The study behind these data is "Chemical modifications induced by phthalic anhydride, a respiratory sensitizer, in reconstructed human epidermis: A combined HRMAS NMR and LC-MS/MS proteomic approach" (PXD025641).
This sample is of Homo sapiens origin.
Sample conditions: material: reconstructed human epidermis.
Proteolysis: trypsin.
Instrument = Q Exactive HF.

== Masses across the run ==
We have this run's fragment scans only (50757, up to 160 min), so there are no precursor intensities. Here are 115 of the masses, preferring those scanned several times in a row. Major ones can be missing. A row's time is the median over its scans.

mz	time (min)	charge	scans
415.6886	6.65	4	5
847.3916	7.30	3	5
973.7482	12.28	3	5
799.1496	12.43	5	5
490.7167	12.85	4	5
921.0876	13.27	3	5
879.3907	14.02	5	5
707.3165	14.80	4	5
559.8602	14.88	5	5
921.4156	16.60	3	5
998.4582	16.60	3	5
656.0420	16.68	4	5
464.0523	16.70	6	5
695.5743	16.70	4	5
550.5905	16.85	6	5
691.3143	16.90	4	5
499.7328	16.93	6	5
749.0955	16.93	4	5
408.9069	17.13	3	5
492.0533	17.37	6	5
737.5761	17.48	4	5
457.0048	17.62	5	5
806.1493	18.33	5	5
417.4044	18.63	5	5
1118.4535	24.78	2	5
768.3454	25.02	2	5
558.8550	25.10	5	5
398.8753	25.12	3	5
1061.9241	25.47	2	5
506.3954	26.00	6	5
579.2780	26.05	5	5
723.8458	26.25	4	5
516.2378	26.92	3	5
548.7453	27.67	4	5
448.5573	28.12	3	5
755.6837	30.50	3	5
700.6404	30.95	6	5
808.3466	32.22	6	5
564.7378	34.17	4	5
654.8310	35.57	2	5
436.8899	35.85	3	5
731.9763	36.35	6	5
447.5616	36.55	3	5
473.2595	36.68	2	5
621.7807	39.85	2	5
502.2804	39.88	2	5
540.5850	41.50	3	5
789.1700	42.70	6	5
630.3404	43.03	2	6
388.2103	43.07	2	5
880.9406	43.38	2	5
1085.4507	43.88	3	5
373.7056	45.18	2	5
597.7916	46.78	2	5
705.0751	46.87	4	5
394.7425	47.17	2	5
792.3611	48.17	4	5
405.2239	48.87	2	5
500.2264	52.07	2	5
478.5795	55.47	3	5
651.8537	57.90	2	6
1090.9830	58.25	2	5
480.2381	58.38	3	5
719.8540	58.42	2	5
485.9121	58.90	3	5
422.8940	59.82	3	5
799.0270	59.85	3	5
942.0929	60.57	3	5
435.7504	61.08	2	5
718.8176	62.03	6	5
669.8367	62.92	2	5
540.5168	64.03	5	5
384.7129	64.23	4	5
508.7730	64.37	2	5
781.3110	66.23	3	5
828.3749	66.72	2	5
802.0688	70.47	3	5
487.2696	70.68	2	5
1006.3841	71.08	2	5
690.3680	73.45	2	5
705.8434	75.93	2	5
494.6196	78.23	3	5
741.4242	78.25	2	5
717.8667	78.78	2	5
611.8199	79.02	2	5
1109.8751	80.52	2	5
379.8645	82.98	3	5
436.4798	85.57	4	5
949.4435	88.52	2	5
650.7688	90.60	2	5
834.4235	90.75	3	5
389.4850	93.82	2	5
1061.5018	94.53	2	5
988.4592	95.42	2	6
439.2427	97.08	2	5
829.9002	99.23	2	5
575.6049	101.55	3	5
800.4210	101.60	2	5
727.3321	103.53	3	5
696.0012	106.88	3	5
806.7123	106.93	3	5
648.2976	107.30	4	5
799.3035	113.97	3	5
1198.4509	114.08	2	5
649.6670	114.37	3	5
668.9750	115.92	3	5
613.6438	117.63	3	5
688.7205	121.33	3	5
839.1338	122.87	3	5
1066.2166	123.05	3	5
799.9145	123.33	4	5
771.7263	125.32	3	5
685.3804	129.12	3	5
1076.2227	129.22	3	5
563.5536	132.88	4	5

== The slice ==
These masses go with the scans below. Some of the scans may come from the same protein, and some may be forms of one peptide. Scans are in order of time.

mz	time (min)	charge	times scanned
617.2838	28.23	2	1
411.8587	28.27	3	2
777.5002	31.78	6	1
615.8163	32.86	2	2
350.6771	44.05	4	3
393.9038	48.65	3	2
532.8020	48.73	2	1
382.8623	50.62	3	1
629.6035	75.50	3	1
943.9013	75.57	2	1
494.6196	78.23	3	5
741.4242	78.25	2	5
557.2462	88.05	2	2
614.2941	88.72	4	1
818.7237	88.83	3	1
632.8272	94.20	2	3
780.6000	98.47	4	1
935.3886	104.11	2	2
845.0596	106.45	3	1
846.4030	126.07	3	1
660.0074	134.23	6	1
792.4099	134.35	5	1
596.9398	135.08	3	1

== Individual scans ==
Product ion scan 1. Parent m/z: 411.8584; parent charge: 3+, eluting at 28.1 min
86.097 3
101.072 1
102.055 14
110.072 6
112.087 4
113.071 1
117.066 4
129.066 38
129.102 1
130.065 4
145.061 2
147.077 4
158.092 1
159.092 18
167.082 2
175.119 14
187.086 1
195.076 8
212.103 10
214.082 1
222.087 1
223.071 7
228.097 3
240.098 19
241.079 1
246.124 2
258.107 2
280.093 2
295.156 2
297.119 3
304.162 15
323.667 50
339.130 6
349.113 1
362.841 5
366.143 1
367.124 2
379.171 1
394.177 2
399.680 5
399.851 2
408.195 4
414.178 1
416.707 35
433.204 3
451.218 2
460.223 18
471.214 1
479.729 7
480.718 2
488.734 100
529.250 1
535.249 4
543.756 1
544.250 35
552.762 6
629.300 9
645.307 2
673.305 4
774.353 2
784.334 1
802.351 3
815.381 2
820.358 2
Identified fragments:
mz,ion
175.119,y(1) +R
304.162,y(2) +E
433.204,y(3) +E
295.156,y(4)++ +R
323.667,y(5)++ +G
416.707,y(6)++ +W
460.223,y(7)++ +S
488.734,y(8)++ +G
552.762,y(9)++ +Q
258.107,b(2) +EQ
158.092,y(1)-NH3
629.300,y(5)-NH3
815.381,y(6)-NH3
408.195,y(6)-NH3++
451.218,y(7)-H2O++
479.729,y(8)-H2O++
543.756,y(9)-H2O++
544.250,y(9)-NH3++
240.098,b(2)-H2O
241.079,b(2)-NH3
297.119,b(3)-H2O
784.334,b(7)-NH3
102.055,a(1)
117.066,int(GS-CO)
145.061,int(GS)
529.250,int(WGRE)
101.072,imm Q
112.087,imm R-NH3
159.092,imm W
What it could be:
* EQGSWGREER, very high
From: Galectin-7 (LGALS7, P47929)

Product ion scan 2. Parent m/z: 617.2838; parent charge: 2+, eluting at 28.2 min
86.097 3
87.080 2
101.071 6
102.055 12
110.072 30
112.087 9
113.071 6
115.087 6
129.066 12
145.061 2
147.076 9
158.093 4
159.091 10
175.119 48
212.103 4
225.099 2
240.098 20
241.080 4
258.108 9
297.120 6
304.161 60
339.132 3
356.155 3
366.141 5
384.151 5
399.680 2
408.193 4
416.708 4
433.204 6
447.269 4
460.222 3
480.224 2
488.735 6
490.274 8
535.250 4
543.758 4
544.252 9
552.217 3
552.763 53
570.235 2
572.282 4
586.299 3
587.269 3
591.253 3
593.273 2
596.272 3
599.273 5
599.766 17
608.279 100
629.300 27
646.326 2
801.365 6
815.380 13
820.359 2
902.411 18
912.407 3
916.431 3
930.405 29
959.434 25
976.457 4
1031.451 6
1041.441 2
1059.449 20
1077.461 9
Same neutral mass as scan 1, at another charge and at about the same time. Shared peaks include scan 1's b(2), y(1), y(2), y(3), y(6)++, y(7)++, y(8)++ and y(9)++.
Identified fragments:
mz,ion
175.119,y(1) +R
304.161,y(2) +E
433.204,y(3) +E
646.326,y(5) +GR
416.708,y(6)++ +W
460.222,y(7)++ +S
976.457,y(8) +G
488.735,y(8)++
552.763,y(9)++ +Q
258.108,b(2) +EQ
801.365,b(7)
930.405,b(8) +E
1059.449,b(9) +E
158.093,y(1)-NH3
572.282,y(4)-NH3
629.300,y(5)-NH3
815.380,y(6)-NH3
408.193,y(6)-NH3++
902.411,y(7)-NH3
959.434,y(8)-NH3
480.224,y(8)-NH3++
543.758,y(9)-H2O++
544.252,y(9)-NH3++
240.098,b(2)-H2O
241.080,b(2)-NH3
297.120,b(3)-H2O
384.151,b(4)-H2O
570.235,b(5)-H2O
1041.441,b(9)-H2O
102.055,a(1)
1031.451,a(9)
608.279,prec-H2O++
145.061,int(GS)
101.071,imm Q
112.087,imm R-NH3
159.091,imm W
What it could be:
* EQGSWGREER, very high
From: Galectin-7 (LGALS7, P47929)

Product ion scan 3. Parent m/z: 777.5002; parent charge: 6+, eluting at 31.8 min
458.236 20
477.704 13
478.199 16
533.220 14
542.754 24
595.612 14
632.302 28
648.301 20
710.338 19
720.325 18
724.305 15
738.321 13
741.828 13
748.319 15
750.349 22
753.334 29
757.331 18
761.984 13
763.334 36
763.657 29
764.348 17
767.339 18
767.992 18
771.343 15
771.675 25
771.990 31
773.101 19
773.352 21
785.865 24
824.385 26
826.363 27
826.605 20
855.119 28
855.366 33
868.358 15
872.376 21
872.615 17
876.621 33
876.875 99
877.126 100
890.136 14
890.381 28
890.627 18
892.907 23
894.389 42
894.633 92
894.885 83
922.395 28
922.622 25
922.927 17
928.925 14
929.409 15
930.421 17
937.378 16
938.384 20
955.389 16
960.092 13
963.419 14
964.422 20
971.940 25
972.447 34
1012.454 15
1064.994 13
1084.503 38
Identified fragments: no ion series assigned
What it could be: not identified

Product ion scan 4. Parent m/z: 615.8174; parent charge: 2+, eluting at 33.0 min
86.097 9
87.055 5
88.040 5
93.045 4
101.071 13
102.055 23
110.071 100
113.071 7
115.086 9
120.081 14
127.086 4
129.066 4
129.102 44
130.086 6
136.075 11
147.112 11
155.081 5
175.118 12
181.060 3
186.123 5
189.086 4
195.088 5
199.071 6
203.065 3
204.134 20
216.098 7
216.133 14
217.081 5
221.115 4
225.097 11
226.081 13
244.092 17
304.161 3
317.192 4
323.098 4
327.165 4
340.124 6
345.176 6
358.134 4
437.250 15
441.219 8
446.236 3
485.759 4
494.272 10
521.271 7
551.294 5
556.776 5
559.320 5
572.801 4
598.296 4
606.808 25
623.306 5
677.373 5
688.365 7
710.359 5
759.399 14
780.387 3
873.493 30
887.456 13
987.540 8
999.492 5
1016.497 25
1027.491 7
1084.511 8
Identified fragments:
mz,ion
147.112,y(1) +K
204.134,y(2) +G
521.271,y(5) +GPY
677.373,y(6) +R
873.493,y(8) +PV
437.250,y(8)++
987.540,y(9) +N
494.272,y(9)++
551.294,y(10)++ +N
244.092,b(2) +EN
358.134,b(3) +N
710.359,b(6) +PVR
1027.491,b(9) +GPY
1084.511,b(10) +G
129.102,y(1)-H2O
130.086,y(1)-NH3
186.123,y(2)-H2O
446.236,y(4)-H2O
485.759,y(9)-NH3++
226.081,b(2)-H2O
340.124,b(3)-H2O
102.055,a(1)
216.098,a(2)
999.492,a(9)
606.808,prec-H2O++
87.055,imm N
136.075,imm Y
What it could be:
* ENNPVRGPYGK, very high
From: Serine protease inhibitor Kazal-type 5 (SPINK5, Q9NQ38)

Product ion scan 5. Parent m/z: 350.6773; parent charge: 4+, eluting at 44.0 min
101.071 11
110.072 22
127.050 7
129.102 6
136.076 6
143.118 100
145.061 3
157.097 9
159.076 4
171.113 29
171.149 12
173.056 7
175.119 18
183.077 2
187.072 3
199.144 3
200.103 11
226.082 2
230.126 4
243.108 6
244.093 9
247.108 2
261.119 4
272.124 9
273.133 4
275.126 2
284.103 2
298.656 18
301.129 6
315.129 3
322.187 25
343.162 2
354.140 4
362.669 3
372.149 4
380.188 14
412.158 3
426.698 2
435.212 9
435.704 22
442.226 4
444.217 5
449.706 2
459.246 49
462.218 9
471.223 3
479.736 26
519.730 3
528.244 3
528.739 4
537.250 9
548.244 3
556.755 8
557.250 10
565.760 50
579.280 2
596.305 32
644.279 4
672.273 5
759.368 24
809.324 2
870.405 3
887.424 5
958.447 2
Identified fragments:
mz,ion
175.119,y(1) +R
322.187,y(2) +F
459.246,y(3) +H
230.126,y(3)++
596.305,y(4) +H
298.656,y(4)++
759.368,y(5) +Y
380.188,y(5)++
887.424,y(6) +Q
444.217,y(6)++
479.736,y(7)++ +A
537.250,y(8)++ +D
565.760,y(9)++ +G
171.113,b(2) +AV
442.226,b(5) +VGD
471.223,b(9)++
579.280,y(4)-NH3
870.405,y(6)-NH3
435.704,y(6)-NH3++
528.244,y(8)-H2O++
528.739,y(8)-NH3++
556.755,y(9)-H2O++
557.250,y(9)-NH3++
462.218,b(9)-H2O++
143.118,a(2)
129.102,int(VG-CO)
145.061,int(GD-CO)
157.097,int(VG)
159.076,int(DA-CO)
171.149,int(VV-CO)
173.056,int(GD)
187.072,int(DA)
199.144,int(VV)
200.103,int(AQ)
244.093,int(GDA)
272.124,int(VGD)
273.133,int(YH-CO)
275.126,int(HH)
301.129,int(YH)
315.129,int(DAQ)
343.162,int(VGDA)
372.149,int(GDAQ)
101.071,imm Q
110.072,imm H
136.076,imm Y
What it could be:
* AVVGDAQYHHFR, very high
From: Galectin-7 (LGALS7, P47929)

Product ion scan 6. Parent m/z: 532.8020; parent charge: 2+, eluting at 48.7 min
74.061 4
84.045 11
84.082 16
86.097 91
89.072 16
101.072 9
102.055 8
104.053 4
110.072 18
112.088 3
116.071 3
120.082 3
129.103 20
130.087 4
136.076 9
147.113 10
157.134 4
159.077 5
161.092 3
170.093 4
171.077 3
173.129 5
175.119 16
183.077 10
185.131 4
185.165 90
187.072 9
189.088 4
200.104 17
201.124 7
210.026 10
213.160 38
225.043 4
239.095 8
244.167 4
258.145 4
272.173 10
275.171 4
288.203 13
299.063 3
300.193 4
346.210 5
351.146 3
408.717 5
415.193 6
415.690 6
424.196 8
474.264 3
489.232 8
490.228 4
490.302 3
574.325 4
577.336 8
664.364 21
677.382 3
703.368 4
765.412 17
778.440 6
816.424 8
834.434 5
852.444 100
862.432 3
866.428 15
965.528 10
Identified fragments:
mz,ion
175.119,y(1) +R
490.302,y(4) +TLT
577.336,y(5) +S
664.364,y(6) +S
765.412,y(7) +T
852.444,y(8) +S
965.528,y(9) +L
213.160,b(2) +VL
300.193,b(3) +S
834.434,y(8)-H2O
474.264,y(9)-H2O++
185.165,a(2)
161.092,int(ST-CO)
171.077,int(ST-H2O)
173.129,int(LS-CO)
189.088,int(ST)
201.124,int(LS)
74.061,imm T
86.097,imm L/I
112.088,imm R-NH3
What it could be:
* VLSTSSTLTR, very high
From: Integrin beta-4 (ITGB4, P16144)

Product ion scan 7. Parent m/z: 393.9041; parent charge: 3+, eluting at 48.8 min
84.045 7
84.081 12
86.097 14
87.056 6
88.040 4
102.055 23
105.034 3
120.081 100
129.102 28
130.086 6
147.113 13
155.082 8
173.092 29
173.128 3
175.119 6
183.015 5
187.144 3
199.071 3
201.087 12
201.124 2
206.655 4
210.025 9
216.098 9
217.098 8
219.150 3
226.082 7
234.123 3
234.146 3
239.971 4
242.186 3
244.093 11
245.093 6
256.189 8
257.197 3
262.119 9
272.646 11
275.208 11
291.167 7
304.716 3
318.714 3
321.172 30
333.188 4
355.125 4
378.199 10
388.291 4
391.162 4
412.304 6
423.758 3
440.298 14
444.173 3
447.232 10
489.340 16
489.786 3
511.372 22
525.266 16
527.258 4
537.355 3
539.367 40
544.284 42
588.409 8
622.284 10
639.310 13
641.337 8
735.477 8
Identified fragments:
mz,ion
175.119,y(1) +R
333.188,y(3) +AS
447.232,y(4) +N
544.284,y(5) +P
272.646,y(5)++
641.337,y(6) +P
321.172,y(6)++
440.298,b(4)
539.367,b(5) +V
318.714,b(6)++ +P
527.258,y(5)-NH3
412.304,a(4)
511.372,a(5)
86.097,imm L/I
87.056,imm N
What it could be:
* IRGLVPPNASR, very high
From: Galectin-7 (LGALS7, P47929)

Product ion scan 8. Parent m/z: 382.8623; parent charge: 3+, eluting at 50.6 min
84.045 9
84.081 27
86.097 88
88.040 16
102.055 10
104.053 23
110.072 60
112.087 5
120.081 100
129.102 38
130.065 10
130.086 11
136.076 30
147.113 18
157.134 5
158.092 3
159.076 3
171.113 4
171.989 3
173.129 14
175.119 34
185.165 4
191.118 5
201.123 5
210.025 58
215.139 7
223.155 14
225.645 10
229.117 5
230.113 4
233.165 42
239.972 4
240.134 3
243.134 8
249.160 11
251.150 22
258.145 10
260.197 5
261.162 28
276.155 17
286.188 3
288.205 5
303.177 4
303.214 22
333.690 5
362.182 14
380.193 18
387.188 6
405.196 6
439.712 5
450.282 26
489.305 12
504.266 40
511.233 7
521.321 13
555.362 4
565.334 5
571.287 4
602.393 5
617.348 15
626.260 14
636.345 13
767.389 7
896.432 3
Identified fragments:
mz,ion
175.119,y(1) +R
303.214,y(2) +K
450.282,y(3) +F
225.645,y(3)++
521.321,y(4) +A
261.162,y(4)++
636.345,y(5) +D
767.389,y(6) +M
896.432,y(7) +E
251.150,b(2) +HL
380.193,b(3) +E
511.233,b(4) +M
626.260,b(5) +D
158.092,y(1)-NH3
286.188,y(2)-NH3
439.712,y(7)-H2O++
362.182,b(3)-H2O
223.155,a(2)
215.139,int(LE-CO)
243.134,int(LE)
84.045,imm E-H2O
84.081,imm K-NH3
86.097,imm L/I
88.040,imm D
102.055,imm E
104.053,imm M
110.072,imm H
112.087,imm R-NH3
120.081,imm F
What it could be:
* HLEMDAFKR, very high
From: Protein FAM83H (FAM83H, Q6ZRV2)

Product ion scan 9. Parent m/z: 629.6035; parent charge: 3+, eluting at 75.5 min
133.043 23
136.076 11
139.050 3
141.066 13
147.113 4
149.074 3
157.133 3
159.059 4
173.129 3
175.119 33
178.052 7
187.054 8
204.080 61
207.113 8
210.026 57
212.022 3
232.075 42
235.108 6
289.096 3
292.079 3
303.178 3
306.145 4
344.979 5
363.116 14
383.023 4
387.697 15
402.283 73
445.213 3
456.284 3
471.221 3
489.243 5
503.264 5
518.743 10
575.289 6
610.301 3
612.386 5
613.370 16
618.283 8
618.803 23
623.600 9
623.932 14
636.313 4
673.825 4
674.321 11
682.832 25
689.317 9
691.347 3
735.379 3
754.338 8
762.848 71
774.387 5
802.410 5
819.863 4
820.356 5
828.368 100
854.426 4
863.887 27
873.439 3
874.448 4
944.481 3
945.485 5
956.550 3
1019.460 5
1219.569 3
Identified fragments:
mz,ion
175.119,y(1) +R
489.243,y(4) +ANE
618.283,y(5) +E
774.387,y(6) +R
387.697,y(6)++
445.213,y(7)++ +D
518.743,y(8)++ +F
575.289,y(9)++ +I
618.803,y(10)++ +S
682.832,y(11)++ +Q
762.848,y(12)++ +C[+57.0215]
828.368,y(13)++ +M
863.887,y(14)++ +A
232.075,b(2) +C[+57.0215]A
363.116,b(3) +M
1019.460,y(8)-NH3
1219.569,y(10)-NH3
673.825,y(11)-H2O++
674.321,y(11)-NH3++
754.338,y(12)-NH3++
133.043,a(1)
204.080,a(2)
623.600,prec-H2O+++
623.932,prec-NH3+++
289.096,int(C[+57.0215]Q)
292.079,int(MC[+57.0215])
What it could be:
* C[+57.0215]AMC[+57.0215]QSIFDREANER, very high
From: Serine protease inhibitor Kazal-type 5 (SPINK5, Q9NQ38)

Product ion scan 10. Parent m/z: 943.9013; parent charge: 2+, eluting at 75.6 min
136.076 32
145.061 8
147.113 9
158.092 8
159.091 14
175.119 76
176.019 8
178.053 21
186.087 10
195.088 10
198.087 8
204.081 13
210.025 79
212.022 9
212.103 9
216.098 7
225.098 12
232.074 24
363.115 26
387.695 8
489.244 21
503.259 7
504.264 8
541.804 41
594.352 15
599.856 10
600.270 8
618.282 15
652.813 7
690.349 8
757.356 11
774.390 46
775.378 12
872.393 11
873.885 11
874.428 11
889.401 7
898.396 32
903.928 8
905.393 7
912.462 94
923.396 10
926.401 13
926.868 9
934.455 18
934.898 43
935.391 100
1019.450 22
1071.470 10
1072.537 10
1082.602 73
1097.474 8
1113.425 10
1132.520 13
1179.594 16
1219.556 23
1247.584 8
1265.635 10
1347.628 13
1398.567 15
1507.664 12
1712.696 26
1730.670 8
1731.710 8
The same neutral mass as scan 9, in a different charge state and at about the same time. Shared peaks include scan 9's b(2), b(3), y(1), y(4), y(5) and y(6).
Identified fragments:
mz,ion
175.119,y(1) +R
489.244,y(4) +ANE
618.282,y(5) +E
774.390,y(6) +R
889.401,y(7) +D
232.074,b(2) +C[+57.0215]A
363.115,b(3) +M
1113.425,b(9)
1398.567,b(11) +RE
1712.696,b(14) +ANE
158.092,y(1)-NH3
600.270,y(5)-H2O
757.356,y(6)-NH3
872.393,y(7)-NH3
1019.450,y(8)-NH3
1132.520,y(9)-NH3
1219.556,y(10)-NH3
1347.628,y(11)-NH3
1507.664,y(12)-NH3
204.081,a(2)
934.898,prec-H2O++
935.391,prec-NH3++
186.087,int(AN)
198.087,int(QS-H2O)
216.098,int(QS)
What it could be:
* C[+57.0215]AMC[+57.0215]QSIFDREANER, very high
From: Serine protease inhibitor Kazal-type 5 (SPINK5, Q9NQ38)

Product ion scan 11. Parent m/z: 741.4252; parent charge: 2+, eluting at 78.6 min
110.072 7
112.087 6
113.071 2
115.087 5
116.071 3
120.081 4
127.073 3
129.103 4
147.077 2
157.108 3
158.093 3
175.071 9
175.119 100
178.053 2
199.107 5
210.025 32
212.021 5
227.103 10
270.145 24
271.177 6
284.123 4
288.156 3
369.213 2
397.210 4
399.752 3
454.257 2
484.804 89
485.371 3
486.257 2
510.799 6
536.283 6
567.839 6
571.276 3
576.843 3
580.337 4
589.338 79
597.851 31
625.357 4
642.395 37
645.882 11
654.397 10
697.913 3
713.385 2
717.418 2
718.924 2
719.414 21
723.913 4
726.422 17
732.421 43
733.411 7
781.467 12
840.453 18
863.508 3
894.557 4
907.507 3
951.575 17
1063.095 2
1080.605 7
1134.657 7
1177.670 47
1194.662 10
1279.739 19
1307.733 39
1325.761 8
Identified fragments:
mz,ion
175.119,y(1) +R
642.395,y(6)
399.752,y(7)++ +R
484.804,y(9)++ +GI
597.851,y(11)++ +PE
654.397,y(12)++ +L
697.913,y(13)++ +S
175.071,b(2) +SS
288.156,b(3) +L
571.276,b(6) +PEG
840.453,b(8) +IR
1307.733,b(13)
157.108,y(1)-H2O
158.093,y(1)-NH3
271.177,y(2)-NH3
781.467,y(7)-NH3
894.557,y(8)-NH3
951.575,y(9)-NH3
1177.670,y(11)-NH3
589.338,y(11)-NH3++
645.882,y(12)-NH3++
270.145,b(3)-H2O
147.077,a(2)
1279.739,a(13)
732.421,prec-H2O++
199.107,int(PE-CO)
227.103,int(PE)
284.123,int(PEG)
397.210,int(LPEG)
112.087,imm R-NH3
What it could be:
* SSLPEGIRPGTVLR, very high
From: Galectin-7 (LGALS7, P47929)

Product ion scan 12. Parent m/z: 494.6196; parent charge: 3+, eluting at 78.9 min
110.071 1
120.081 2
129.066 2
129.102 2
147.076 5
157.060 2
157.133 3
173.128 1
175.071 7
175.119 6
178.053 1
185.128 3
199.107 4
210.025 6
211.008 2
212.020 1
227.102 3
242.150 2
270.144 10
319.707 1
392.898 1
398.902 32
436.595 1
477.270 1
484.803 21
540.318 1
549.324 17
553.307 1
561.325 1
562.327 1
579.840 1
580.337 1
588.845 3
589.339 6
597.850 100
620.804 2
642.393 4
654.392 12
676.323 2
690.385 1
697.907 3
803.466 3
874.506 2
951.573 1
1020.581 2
Same neutral mass as scan 11, at another charge and at about the same time. The peaks in common include that scan's b(2), y(1), y(6), y(9)++, y(11)++, y(12)++ and y(13)++.
Identified fragments:
mz,ion
175.119,y(1) +R
642.393,y(6)
484.803,y(9)++ +GIR
549.324,y(10)++ +E
597.850,y(11)++ +P
398.902,y(11)+++
654.392,y(12)++ +L
436.595,y(12)+++
697.907,y(13)++ +S
175.071,b(2) +SS
951.573,y(9)-NH3
540.318,y(10)-H2O++
588.845,y(11)-H2O++
589.339,y(11)-NH3++
157.060,b(2)-H2O
270.144,b(3)-H2O
147.076,a(2)
199.107,int(PE-CO)
227.102,int(PE)
553.307,int(PEGIR)
What it could be:
* SSLPEGIRPGTVLR, very high
From: Galectin-7 (LGALS7, P47929)

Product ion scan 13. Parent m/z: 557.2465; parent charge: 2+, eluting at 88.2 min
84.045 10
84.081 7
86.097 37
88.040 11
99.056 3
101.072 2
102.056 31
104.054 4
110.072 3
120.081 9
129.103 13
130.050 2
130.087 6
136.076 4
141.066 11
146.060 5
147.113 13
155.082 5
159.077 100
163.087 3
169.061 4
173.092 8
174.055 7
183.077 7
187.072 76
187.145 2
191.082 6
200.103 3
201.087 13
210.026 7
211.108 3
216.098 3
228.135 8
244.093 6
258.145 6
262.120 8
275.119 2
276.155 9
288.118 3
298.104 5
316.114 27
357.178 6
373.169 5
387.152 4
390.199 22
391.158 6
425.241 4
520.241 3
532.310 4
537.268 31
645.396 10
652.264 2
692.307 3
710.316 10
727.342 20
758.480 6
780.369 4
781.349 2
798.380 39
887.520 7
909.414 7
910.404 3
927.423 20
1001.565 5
Identified fragments: no ion series assigned
What it could be: no reliable match

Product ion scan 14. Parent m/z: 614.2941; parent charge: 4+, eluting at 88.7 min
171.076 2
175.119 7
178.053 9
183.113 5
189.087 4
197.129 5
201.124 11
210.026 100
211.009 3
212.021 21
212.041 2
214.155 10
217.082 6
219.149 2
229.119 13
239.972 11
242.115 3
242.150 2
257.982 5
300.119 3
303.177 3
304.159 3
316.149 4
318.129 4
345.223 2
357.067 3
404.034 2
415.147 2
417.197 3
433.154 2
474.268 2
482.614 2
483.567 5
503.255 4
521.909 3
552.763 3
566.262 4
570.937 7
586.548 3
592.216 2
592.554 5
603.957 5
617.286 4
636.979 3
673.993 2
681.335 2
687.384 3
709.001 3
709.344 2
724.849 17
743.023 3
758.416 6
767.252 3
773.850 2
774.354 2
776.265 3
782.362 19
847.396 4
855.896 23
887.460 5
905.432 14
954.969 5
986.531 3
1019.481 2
Compared with scan 1, this peptide measures about 1220.59 Da heavier. The peaks in common include that scan's y(1), y(2) and y(9)++.
Identified fragments:
mz,ion
175.119,y(1) +R
304.159,y(2) +E
552.763,y(9)++
617.286,y(10)++ +E
681.335,y(11)++ +K
724.849,y(12)++ +S
483.567,y(12)+++
782.362,y(13)++ +N[+0.9840]
521.909,y(13)+++
855.896,y(14)++ +F
570.937,y(14)+++
905.432,y(15)++ +V
603.957,y(15)+++
954.969,y(16)++ +V
636.979,y(16)+++
1019.481,y(17)++ +E
709.001,y(18)+++ +S
229.119,b(2) +LD
417.197,b(4) +TS
773.850,y(13)-NH3++
201.124,a(2)
300.119,int(TSE-H2O)
316.149,int(SEV)
318.129,int(TSE)
433.154,int(DTSE)
774.354,y(13)-NH3++ 13C
What it could be:
* LDTSEVVFN[+0.9840]SKEQGSWGREER, very high
From: Galectin-7 (LGALS7, P47929)

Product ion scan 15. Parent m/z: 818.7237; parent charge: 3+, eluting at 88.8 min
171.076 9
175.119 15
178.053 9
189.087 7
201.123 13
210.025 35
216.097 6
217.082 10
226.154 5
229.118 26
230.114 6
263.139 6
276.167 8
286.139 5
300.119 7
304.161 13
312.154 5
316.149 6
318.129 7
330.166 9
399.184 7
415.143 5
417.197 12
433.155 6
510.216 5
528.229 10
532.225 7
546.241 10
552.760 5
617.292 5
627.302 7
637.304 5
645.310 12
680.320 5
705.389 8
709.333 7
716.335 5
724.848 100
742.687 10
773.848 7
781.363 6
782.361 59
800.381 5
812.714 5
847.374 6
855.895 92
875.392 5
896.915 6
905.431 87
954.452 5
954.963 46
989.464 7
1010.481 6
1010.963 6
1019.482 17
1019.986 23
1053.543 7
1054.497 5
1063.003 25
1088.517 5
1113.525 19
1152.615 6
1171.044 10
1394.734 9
The same neutral mass as scan 14, in a different charge state and at about the same time. Shared peaks include scan 14's y(2), y(9)++, y(12)++, y(13)++, y(14)++, y(15)++, y(16)++ and y(17)++.
Identified fragments:
mz,ion
175.119,y(1) +R
304.161,y(2) +E
552.760,y(9)++
724.848,y(12)++ +SKE
782.361,y(13)++ +N[+0.9840]
855.895,y(14)++ +F
905.431,y(15)++ +V
954.963,y(16)++ +V
1019.482,y(17)++ +E
1063.003,y(18)++ +S
1113.525,y(19)++ +T
742.687,y(19)+++
1171.044,y(20)++ +D
229.118,b(2) +LD
330.166,b(3) +T
417.197,b(4) +S
546.241,b(5) +E
645.310,b(6) +V
716.335,y(12)-NH3++
773.848,y(13)-NH3++
847.374,y(14)-NH3++
896.915,y(15)-NH3++
1010.481,y(17)-H2O++
1010.963,y(17)-NH3++
1054.497,y(18)-NH3++
312.154,b(3)-H2O
399.184,b(4)-H2O
528.229,b(5)-H2O
627.302,b(6)-H2O
201.123,a(2)
812.714,prec-H2O+++
171.076,int(TS-H2O)
189.087,int(TS)
217.082,int(DT)
300.119,int(TSE-H2O)
316.149,int(SEV)
318.129,int(TSE)
433.155,int(DTSE)
1019.986,y(17)++ 13C
What it could be:
* LDTSEVVFN[+0.9840]SKEQGSWGREER, very high
From: Galectin-7 (LGALS7, P47929)

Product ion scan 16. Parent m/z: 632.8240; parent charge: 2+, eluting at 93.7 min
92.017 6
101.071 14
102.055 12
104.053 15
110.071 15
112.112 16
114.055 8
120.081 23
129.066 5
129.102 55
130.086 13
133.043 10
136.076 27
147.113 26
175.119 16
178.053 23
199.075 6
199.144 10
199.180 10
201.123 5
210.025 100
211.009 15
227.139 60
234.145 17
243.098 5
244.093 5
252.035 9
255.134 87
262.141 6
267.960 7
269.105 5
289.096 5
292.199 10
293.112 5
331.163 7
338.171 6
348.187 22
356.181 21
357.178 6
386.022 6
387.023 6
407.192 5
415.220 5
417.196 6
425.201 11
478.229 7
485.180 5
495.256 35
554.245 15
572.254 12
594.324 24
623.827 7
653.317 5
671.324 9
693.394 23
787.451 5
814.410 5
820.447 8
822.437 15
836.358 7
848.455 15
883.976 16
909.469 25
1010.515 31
Identified fragments:
mz,ion
147.113,y(1) +K
234.145,y(2) +S
348.187,y(3) +N
495.256,y(4) +F
594.324,y(5) +V
693.394,y(6) +V
822.437,y(7) +E
909.469,y(8) +S
1010.515,y(9) +T
255.134,b(2) +[+26.0157]-LD
356.181,b(3) +T
572.254,b(5) +SE
671.324,b(6) +V
129.102,y(1)-H2O
130.086,y(1)-NH3
331.163,y(3)-NH3
478.229,y(4)-NH3
338.171,b(3)-H2O
425.201,b(4)-H2O
554.245,b(5)-H2O
653.317,b(6)-H2O
112.112,a(1)
227.139,a(2)
199.144,int(VV)
415.220,int(SEVV)
417.196,int(TSEV)
102.055,imm E
120.081,imm F
What it could be:
* [+26.0157]-LDTSEVVFNSK, high
From: Galectin-7 (LGALS7, P47929)

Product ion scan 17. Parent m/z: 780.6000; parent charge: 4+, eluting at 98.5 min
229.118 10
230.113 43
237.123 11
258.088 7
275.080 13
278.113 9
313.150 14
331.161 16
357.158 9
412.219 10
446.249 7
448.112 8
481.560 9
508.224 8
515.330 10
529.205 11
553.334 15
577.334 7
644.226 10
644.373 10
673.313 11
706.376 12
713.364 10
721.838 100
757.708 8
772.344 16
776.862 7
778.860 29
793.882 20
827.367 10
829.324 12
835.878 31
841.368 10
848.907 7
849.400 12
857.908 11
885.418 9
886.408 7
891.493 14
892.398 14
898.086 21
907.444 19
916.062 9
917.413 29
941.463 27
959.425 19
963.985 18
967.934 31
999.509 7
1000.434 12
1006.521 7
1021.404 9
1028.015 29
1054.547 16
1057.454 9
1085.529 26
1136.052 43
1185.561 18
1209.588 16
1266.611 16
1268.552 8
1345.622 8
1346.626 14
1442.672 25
Identified fragments:
mz,ion
515.330,y(4)
644.373,y(5) +E
941.463,y(7) +C[+57.0215]H
1054.547,y(8) +L
1345.622,y(10) +C[+57.0215]M
673.313,y(10)++
1442.672,y(11) +P
721.838,y(11)++
481.560,y(11)+++
778.860,y(12)++ +N
835.878,y(13)++ +N
917.413,y(14)++ +Y
967.934,y(15)++ +T
229.118,b(2) +DL
553.334,b(5) +KPV
713.364,b(6) +C[+57.0215]
885.418,b(8) +GD
1000.434,b(9) +D
1057.454,b(10) +G
827.367,y(13)-NH3++
959.425,y(15)-NH3++
1268.552,b(12)-H2O
230.113,int(QT)
258.088,int(PC[+57.0215])
278.113,int(YN)
357.158,int(PVC[+57.0215])
448.112,int(C[+57.0215]GDD)
529.205,int(PVC[+57.0215]GD)
What it could be:
* DLKPVC[+57.0215]GDDGQTYNNPC[+57.0215]MLC[+57.0215]HENLIR, very high
From: Serine protease inhibitor Kazal-type 5 (SPINK5, Q9NQ38)

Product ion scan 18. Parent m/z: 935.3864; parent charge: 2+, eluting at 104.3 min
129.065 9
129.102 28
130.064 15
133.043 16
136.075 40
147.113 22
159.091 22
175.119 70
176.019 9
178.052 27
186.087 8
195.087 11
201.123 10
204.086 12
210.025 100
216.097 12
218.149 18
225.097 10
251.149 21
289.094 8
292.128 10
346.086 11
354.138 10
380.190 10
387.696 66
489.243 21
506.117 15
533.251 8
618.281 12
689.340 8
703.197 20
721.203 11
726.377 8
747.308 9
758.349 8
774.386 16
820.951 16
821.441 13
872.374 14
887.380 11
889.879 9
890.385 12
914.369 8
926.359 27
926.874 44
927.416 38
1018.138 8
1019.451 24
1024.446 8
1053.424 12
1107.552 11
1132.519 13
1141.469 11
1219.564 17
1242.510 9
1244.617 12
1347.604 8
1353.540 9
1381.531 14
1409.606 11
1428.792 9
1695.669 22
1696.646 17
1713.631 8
Against scan 10, this peptide measures about 17.03 Da lighter. Shared peaks include scan 10's y(1), y(4), y(5) and y(6). Shifted by that mass: scan 10's b(3) to 346.086, b(11) to 1381.531, b(14) to 1695.669.
Identified fragments:
mz,ion
175.119,y(1) +R
489.243,y(4) +ANE
618.281,y(5) +E
774.386,y(6) +R
346.086,b(3) +C[+39.9949]AM
506.117,b(4) +C[+57.0215]
721.203,b(6) +QS
1381.531,b(11)
1695.669,b(14) +ANE
872.374,y(7)-NH3
1019.451,y(8)-NH3
1132.519,y(9)-NH3
1219.564,y(10)-NH3
1347.604,y(11)-NH3
703.197,b(6)-H2O
1353.540,a(11)
926.874,prec-NH3++
133.043,imm C(cam)
What it could be:
* C[+39.9949]AMC[+57.0215]QSIFDREANER, moderate
From: Serine protease inhibitor Kazal-type 5 (SPINK5, Q9NQ38), if the peptide is right

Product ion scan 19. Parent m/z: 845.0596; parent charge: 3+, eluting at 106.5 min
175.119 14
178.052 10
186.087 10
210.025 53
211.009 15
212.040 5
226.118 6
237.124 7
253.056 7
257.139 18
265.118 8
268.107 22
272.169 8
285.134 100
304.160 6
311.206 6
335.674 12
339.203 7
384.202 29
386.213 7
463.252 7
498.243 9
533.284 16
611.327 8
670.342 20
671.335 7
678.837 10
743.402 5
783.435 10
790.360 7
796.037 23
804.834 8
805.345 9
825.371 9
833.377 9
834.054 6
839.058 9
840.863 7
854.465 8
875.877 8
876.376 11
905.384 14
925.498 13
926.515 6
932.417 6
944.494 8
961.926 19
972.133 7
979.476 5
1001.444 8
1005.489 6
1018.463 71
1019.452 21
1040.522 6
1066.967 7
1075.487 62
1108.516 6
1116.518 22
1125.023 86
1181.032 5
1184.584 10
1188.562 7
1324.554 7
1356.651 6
Identified fragments:
mz,ion
175.119,y(1) +R
272.169,y(2) +P
386.213,y(3) +N
533.284,y(4) +F
670.342,y(5) +H
335.674,y(5)++
783.435,y(6) +L
854.465,y(7) +A
925.498,y(8) +A
463.252,y(8)++
1040.522,y(9) +D
1184.584,y(11) +GS
825.371,y(15)++
905.384,y(16)++ +C[+57.0215]
961.926,y(17)++ +L
1018.463,y(18)++ +L
1075.487,y(19)++ +N
1125.023,y(20)++ +V
796.037,y(21)+++ +H
285.134,b(2) +FH
384.202,b(3) +V
498.243,b(4) +N
611.327,b(5) +L
804.834,b(14)++
875.877,b(16)++ +AA
932.417,b(17)++ +L
1066.967,y(19)-NH3++
1116.518,y(20)-NH3++
257.139,a(2)
839.058,prec-H2O+++
186.087,int(QG)
876.376,b(16)++ 13C
What it could be:
* FHVNLLC[+57.0215]GEEQGSDAALHFNPR with a sodium ion in place of a proton (+21.982 Da); the site is not settled, high
From: Galectin-7 (LGALS7, P47929)

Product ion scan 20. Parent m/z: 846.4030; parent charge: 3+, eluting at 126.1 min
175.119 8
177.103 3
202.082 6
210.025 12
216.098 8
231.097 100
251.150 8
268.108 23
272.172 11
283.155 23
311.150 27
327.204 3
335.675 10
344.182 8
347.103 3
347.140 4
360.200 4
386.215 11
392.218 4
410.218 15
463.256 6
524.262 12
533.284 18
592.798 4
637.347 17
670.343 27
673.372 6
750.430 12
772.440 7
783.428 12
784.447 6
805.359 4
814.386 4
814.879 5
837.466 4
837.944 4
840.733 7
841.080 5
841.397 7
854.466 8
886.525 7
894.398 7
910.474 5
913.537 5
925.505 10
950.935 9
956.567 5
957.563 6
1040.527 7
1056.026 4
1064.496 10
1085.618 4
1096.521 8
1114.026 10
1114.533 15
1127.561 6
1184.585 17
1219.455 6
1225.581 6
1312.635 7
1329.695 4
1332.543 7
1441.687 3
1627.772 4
Relative to scan 19, the neutral mass is about 4.03 Da heavier. Shared peaks include that scan's y(5), y(5)++, y(6), y(7), y(8), y(8)++, y(9) and y(11).
Identified fragments:
mz,ion
175.119,y(1) +R
272.172,y(2) +P
386.215,y(3) +N
533.284,y(4) +F
670.343,y(5) +H
335.675,y(5)++
783.428,y(6) +L
392.218,y(6)++
854.466,y(7) +A
925.505,y(8) +A
463.256,y(8)++
1040.527,y(9) +D
1127.561,y(10) +S
1184.585,y(11) +G
592.798,y(11)++
1312.635,y(12) +Q
1441.687,y(13) +E
814.386,y(15)++ +GE
894.398,y(16)++ +C[+57.0215]
950.935,y(17)++ +L
1064.496,y(19)++ +NL
1114.026,y(20)++ +V
311.150,b(2) +[+26.0157]-FH
410.218,b(3) +V
524.262,b(4) +N
637.347,b(5) +L
750.430,b(6) +L
910.474,b(7) +C[+57.0215]
1096.521,b(9) +GE
1225.581,b(10) +E
283.155,a(2)
840.733,prec-NH3+++
251.150,int(LH)
327.204,int(VNL)
347.103,int(C[+57.0215]GE)
1114.533,y(20)++ 13C
What it could be:
* [+26.0157]-FHVNLLC[+57.0215]GEEQGSDAALHFNPR, high
From: Galectin-7 (LGALS7, P47929)

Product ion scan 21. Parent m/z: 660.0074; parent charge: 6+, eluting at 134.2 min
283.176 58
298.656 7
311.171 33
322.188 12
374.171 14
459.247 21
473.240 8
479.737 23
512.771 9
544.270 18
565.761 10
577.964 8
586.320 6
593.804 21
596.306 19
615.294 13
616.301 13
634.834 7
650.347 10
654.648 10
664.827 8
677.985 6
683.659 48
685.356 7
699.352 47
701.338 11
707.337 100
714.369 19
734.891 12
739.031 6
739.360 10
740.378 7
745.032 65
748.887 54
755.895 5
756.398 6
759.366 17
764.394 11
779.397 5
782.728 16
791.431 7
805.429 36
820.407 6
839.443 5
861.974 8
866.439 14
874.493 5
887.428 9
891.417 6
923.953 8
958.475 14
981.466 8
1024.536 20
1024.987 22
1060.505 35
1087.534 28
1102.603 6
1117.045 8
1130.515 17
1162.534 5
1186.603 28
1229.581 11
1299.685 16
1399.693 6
Compared with scan 5, the neutral mass is about 2555.32 Da heavier. The peaks in common include that scan's y(2), y(3), y(4), y(4)++, y(5), y(6), y(7)++ and y(9)++.
Identified fragments:
mz,ion
322.188,y(2) +FR
459.247,y(3) +H
596.306,y(4) +H
298.656,y(4)++
759.366,y(5) +Y
887.428,y(6) +Q
479.737,y(7)++ +A
1130.515,y(9) +GD
565.761,y(9)++
1229.581,y(10) +V
615.294,y(10)++
664.827,y(11)++ +V
1399.693,y(12) +A
764.394,y(13)++ +K
866.439,y(15)++ +GF
577.964,y(15)+++
923.953,y(16)++ +D
616.301,y(16)+++
981.466,y(17)++ +D
654.648,y(17)+++
1024.987,y(18)++ +S
683.659,y(18)+++
1060.505,y(19)++ +A
707.337,y(19)+++
1117.045,y(20)++ +I
745.032,y(20)+++
782.728,y(21)+++ +I
311.171,b(4)
1024.536,b(10)
512.771,b(10)++
634.834,b(12)++ +PF
699.352,b(13)++ +E
748.887,b(14)++ +V
805.429,b(15)++ +L
861.974,b(16)++ +I
740.378,b(14)-NH3++
283.176,a(4)
374.171,int(PFE)
473.240,int(PFEV)
586.320,int(PFEVL)
714.369,int(PFQRGQ)
What it could be:
* GPGVPFQRGQPFEVLIIASDDGFKAVVGDAQYHHFR, very high
From: Galectin-7 (LGALS7, P47929)

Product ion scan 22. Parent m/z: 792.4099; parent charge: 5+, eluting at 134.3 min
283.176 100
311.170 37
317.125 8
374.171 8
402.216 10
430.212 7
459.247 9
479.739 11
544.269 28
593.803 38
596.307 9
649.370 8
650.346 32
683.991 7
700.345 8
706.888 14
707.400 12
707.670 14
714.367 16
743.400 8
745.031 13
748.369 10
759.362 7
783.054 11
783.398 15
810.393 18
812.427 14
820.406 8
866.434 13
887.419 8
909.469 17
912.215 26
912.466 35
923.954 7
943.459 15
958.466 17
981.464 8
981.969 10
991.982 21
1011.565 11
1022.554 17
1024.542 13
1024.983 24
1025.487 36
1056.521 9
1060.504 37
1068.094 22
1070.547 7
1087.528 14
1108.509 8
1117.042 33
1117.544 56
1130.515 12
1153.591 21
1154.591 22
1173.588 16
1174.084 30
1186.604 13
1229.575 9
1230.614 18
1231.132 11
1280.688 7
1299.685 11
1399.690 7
Identified fragments:
mz,ion
459.247,y(3) +HFR
596.307,y(4) +H
759.362,y(5) +Y
887.419,y(6) +Q
958.466,y(7) +A
479.739,y(7)++
1130.515,y(9) +GD
1229.575,y(10) +V
1399.690,y(12) +AV
700.345,y(12)++
866.434,y(15)++ +GFK
923.954,y(16)++ +D
981.464,y(17)++ +D
1024.983,y(18)++ +S
1060.504,y(19)++ +A
1117.042,y(20)++ +I
745.031,y(20)+++
1173.588,y(21)++ +I
820.406,y(22)+++ +L
311.170,b(4)
1024.542,b(10)
909.469,b(26)+++
1108.509,y(20)-NH3++
283.176,a(4)
374.171,int(PFE)
430.212,int(GQPF)
714.367,int(PFQRGQ)
981.969,y(17)++ 13C
1025.487,y(18)++ 13C
1117.544,y(20)++ 13C
1174.084,y(21)++ 13C
What it could be:
* GPGVPFQRGQPFEVLIIASDDGFKAVVGDAQYHHFR selected as M+3, very high
From: Galectin-7 (LGALS7, P47929)

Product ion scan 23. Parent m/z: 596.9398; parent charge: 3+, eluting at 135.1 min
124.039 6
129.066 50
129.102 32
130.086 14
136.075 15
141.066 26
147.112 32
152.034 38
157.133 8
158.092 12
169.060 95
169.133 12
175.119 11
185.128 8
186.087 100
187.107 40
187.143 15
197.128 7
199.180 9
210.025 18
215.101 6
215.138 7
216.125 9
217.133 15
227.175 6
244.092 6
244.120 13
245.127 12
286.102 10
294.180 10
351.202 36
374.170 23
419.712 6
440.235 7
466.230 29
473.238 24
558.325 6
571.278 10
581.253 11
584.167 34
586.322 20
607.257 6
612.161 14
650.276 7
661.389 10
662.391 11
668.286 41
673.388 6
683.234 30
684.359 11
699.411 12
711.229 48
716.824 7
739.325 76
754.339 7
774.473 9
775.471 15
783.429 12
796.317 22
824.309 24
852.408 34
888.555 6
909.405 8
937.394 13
Identified fragments:
mz,ion
147.112,y(1) +K
294.180,y(2) +F
351.202,y(3) +G
466.230,y(4) +D
581.253,y(5) +D
668.286,y(6) +S
739.325,y(7) +A
852.408,y(8) +I
186.087,b(2) +GQ
612.161,b(5) +PFE[+52.9115]
711.229,b(6) +V
824.309,b(7) +L
937.394,b(8) +I
129.102,y(1)-H2O
130.086,y(1)-NH3
650.276,y(6)-H2O
169.060,b(2)-NH3
158.092,a(2)
584.167,a(5)
683.234,a(6)
796.317,a(7)
909.405,a(8)
157.133,int(IA-CO)
185.128,int(IA)
199.180,int(LI-CO)
217.133,int(PF-CO)
227.175,int(LI)
245.127,int(PF)
What it could be:
* GQPFEVLIIASDDGFK + an iron(III) ion in place of three protons (+52.911 Da) (site open), high
From: Galectin-7 (LGALS7, P47929)

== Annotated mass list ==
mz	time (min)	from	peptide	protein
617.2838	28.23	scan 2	EQGSWGREER	LGALS7
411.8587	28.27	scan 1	EQGSWGREER	LGALS7
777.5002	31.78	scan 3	unknown	-
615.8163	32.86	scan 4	ENNPVRGPYGK	SPINK5
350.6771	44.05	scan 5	AVVGDAQYHHFR	LGALS7
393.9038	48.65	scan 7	IRGLVPPNASR	LGALS7
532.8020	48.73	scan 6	VLSTSSTLTR	ITGB4
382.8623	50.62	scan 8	HLEMDAFKR	FAM83H
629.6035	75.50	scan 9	C[+57.0215]AMC[+57.0215]QSIFDREANER	SPINK5
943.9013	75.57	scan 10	C[+57.0215]AMC[+57.0215]QSIFDREANER	SPINK5
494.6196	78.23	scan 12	SSLPEGIRPGTVLR	LGALS7
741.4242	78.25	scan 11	SSLPEGIRPGTVLR	LGALS7
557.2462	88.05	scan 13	unknown	-
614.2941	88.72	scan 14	LDTSEVVFN[+0.9840]SKEQGSWGREER	LGALS7
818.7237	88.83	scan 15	LDTSEVVFN[+0.9840]SKEQGSWGREER	LGALS7
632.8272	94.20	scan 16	[+26.0157]-LDTSEVVFNSK	LGALS7
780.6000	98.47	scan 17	DLKPVC[+57.0215]GDDGQTYNNPC[+57.0215]MLC[+57.0215]HENLIR	SPINK5
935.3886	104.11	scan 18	C[+39.9949]AMC[+57.0215]QSIFDREANER (uncertain)	SPINK5, if the peptide is right
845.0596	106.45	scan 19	FHVNLLC[+57.0215]GEEQGSDAALHFNPR with a sodium ion in place of a proton (+21.982 Da); the site is not settled	LGALS7
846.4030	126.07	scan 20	[+26.0157]-FHVNLLC[+57.0215]GEEQGSDAALHFNPR	LGALS7
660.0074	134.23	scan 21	GPGVPFQRGQPFEVLIIASDDGFKAVVGDAQYHHFR	LGALS7
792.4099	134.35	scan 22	GPGVPFQRGQPFEVLIIASDDGFKAVVGDAQYHHFR selected as M+3	LGALS7
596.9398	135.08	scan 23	GQPFEVLIIASDDGFK plus an iron(III) ion in place of three protons (+52.911 Da), site not determined	LGALS7

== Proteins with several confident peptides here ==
- Scans 1, 2, 5, 7, 11, 12, 14, 15, 16, 19, 20, 21, 22 and 23: 9 peptides of Galectin-7 (LGALS7, P47929). These scans cover residues 8-111 of its 136 residues.
- Scans 4, 9, 10 and 17: 3 peptides of Serine protease inhibitor Kazal-type 5 (SPINK5, Q9NQ38). These scans cover residues 866-876, 882-896 and 1009-1034 of its 1064 residues. Scan 18 may belong here too.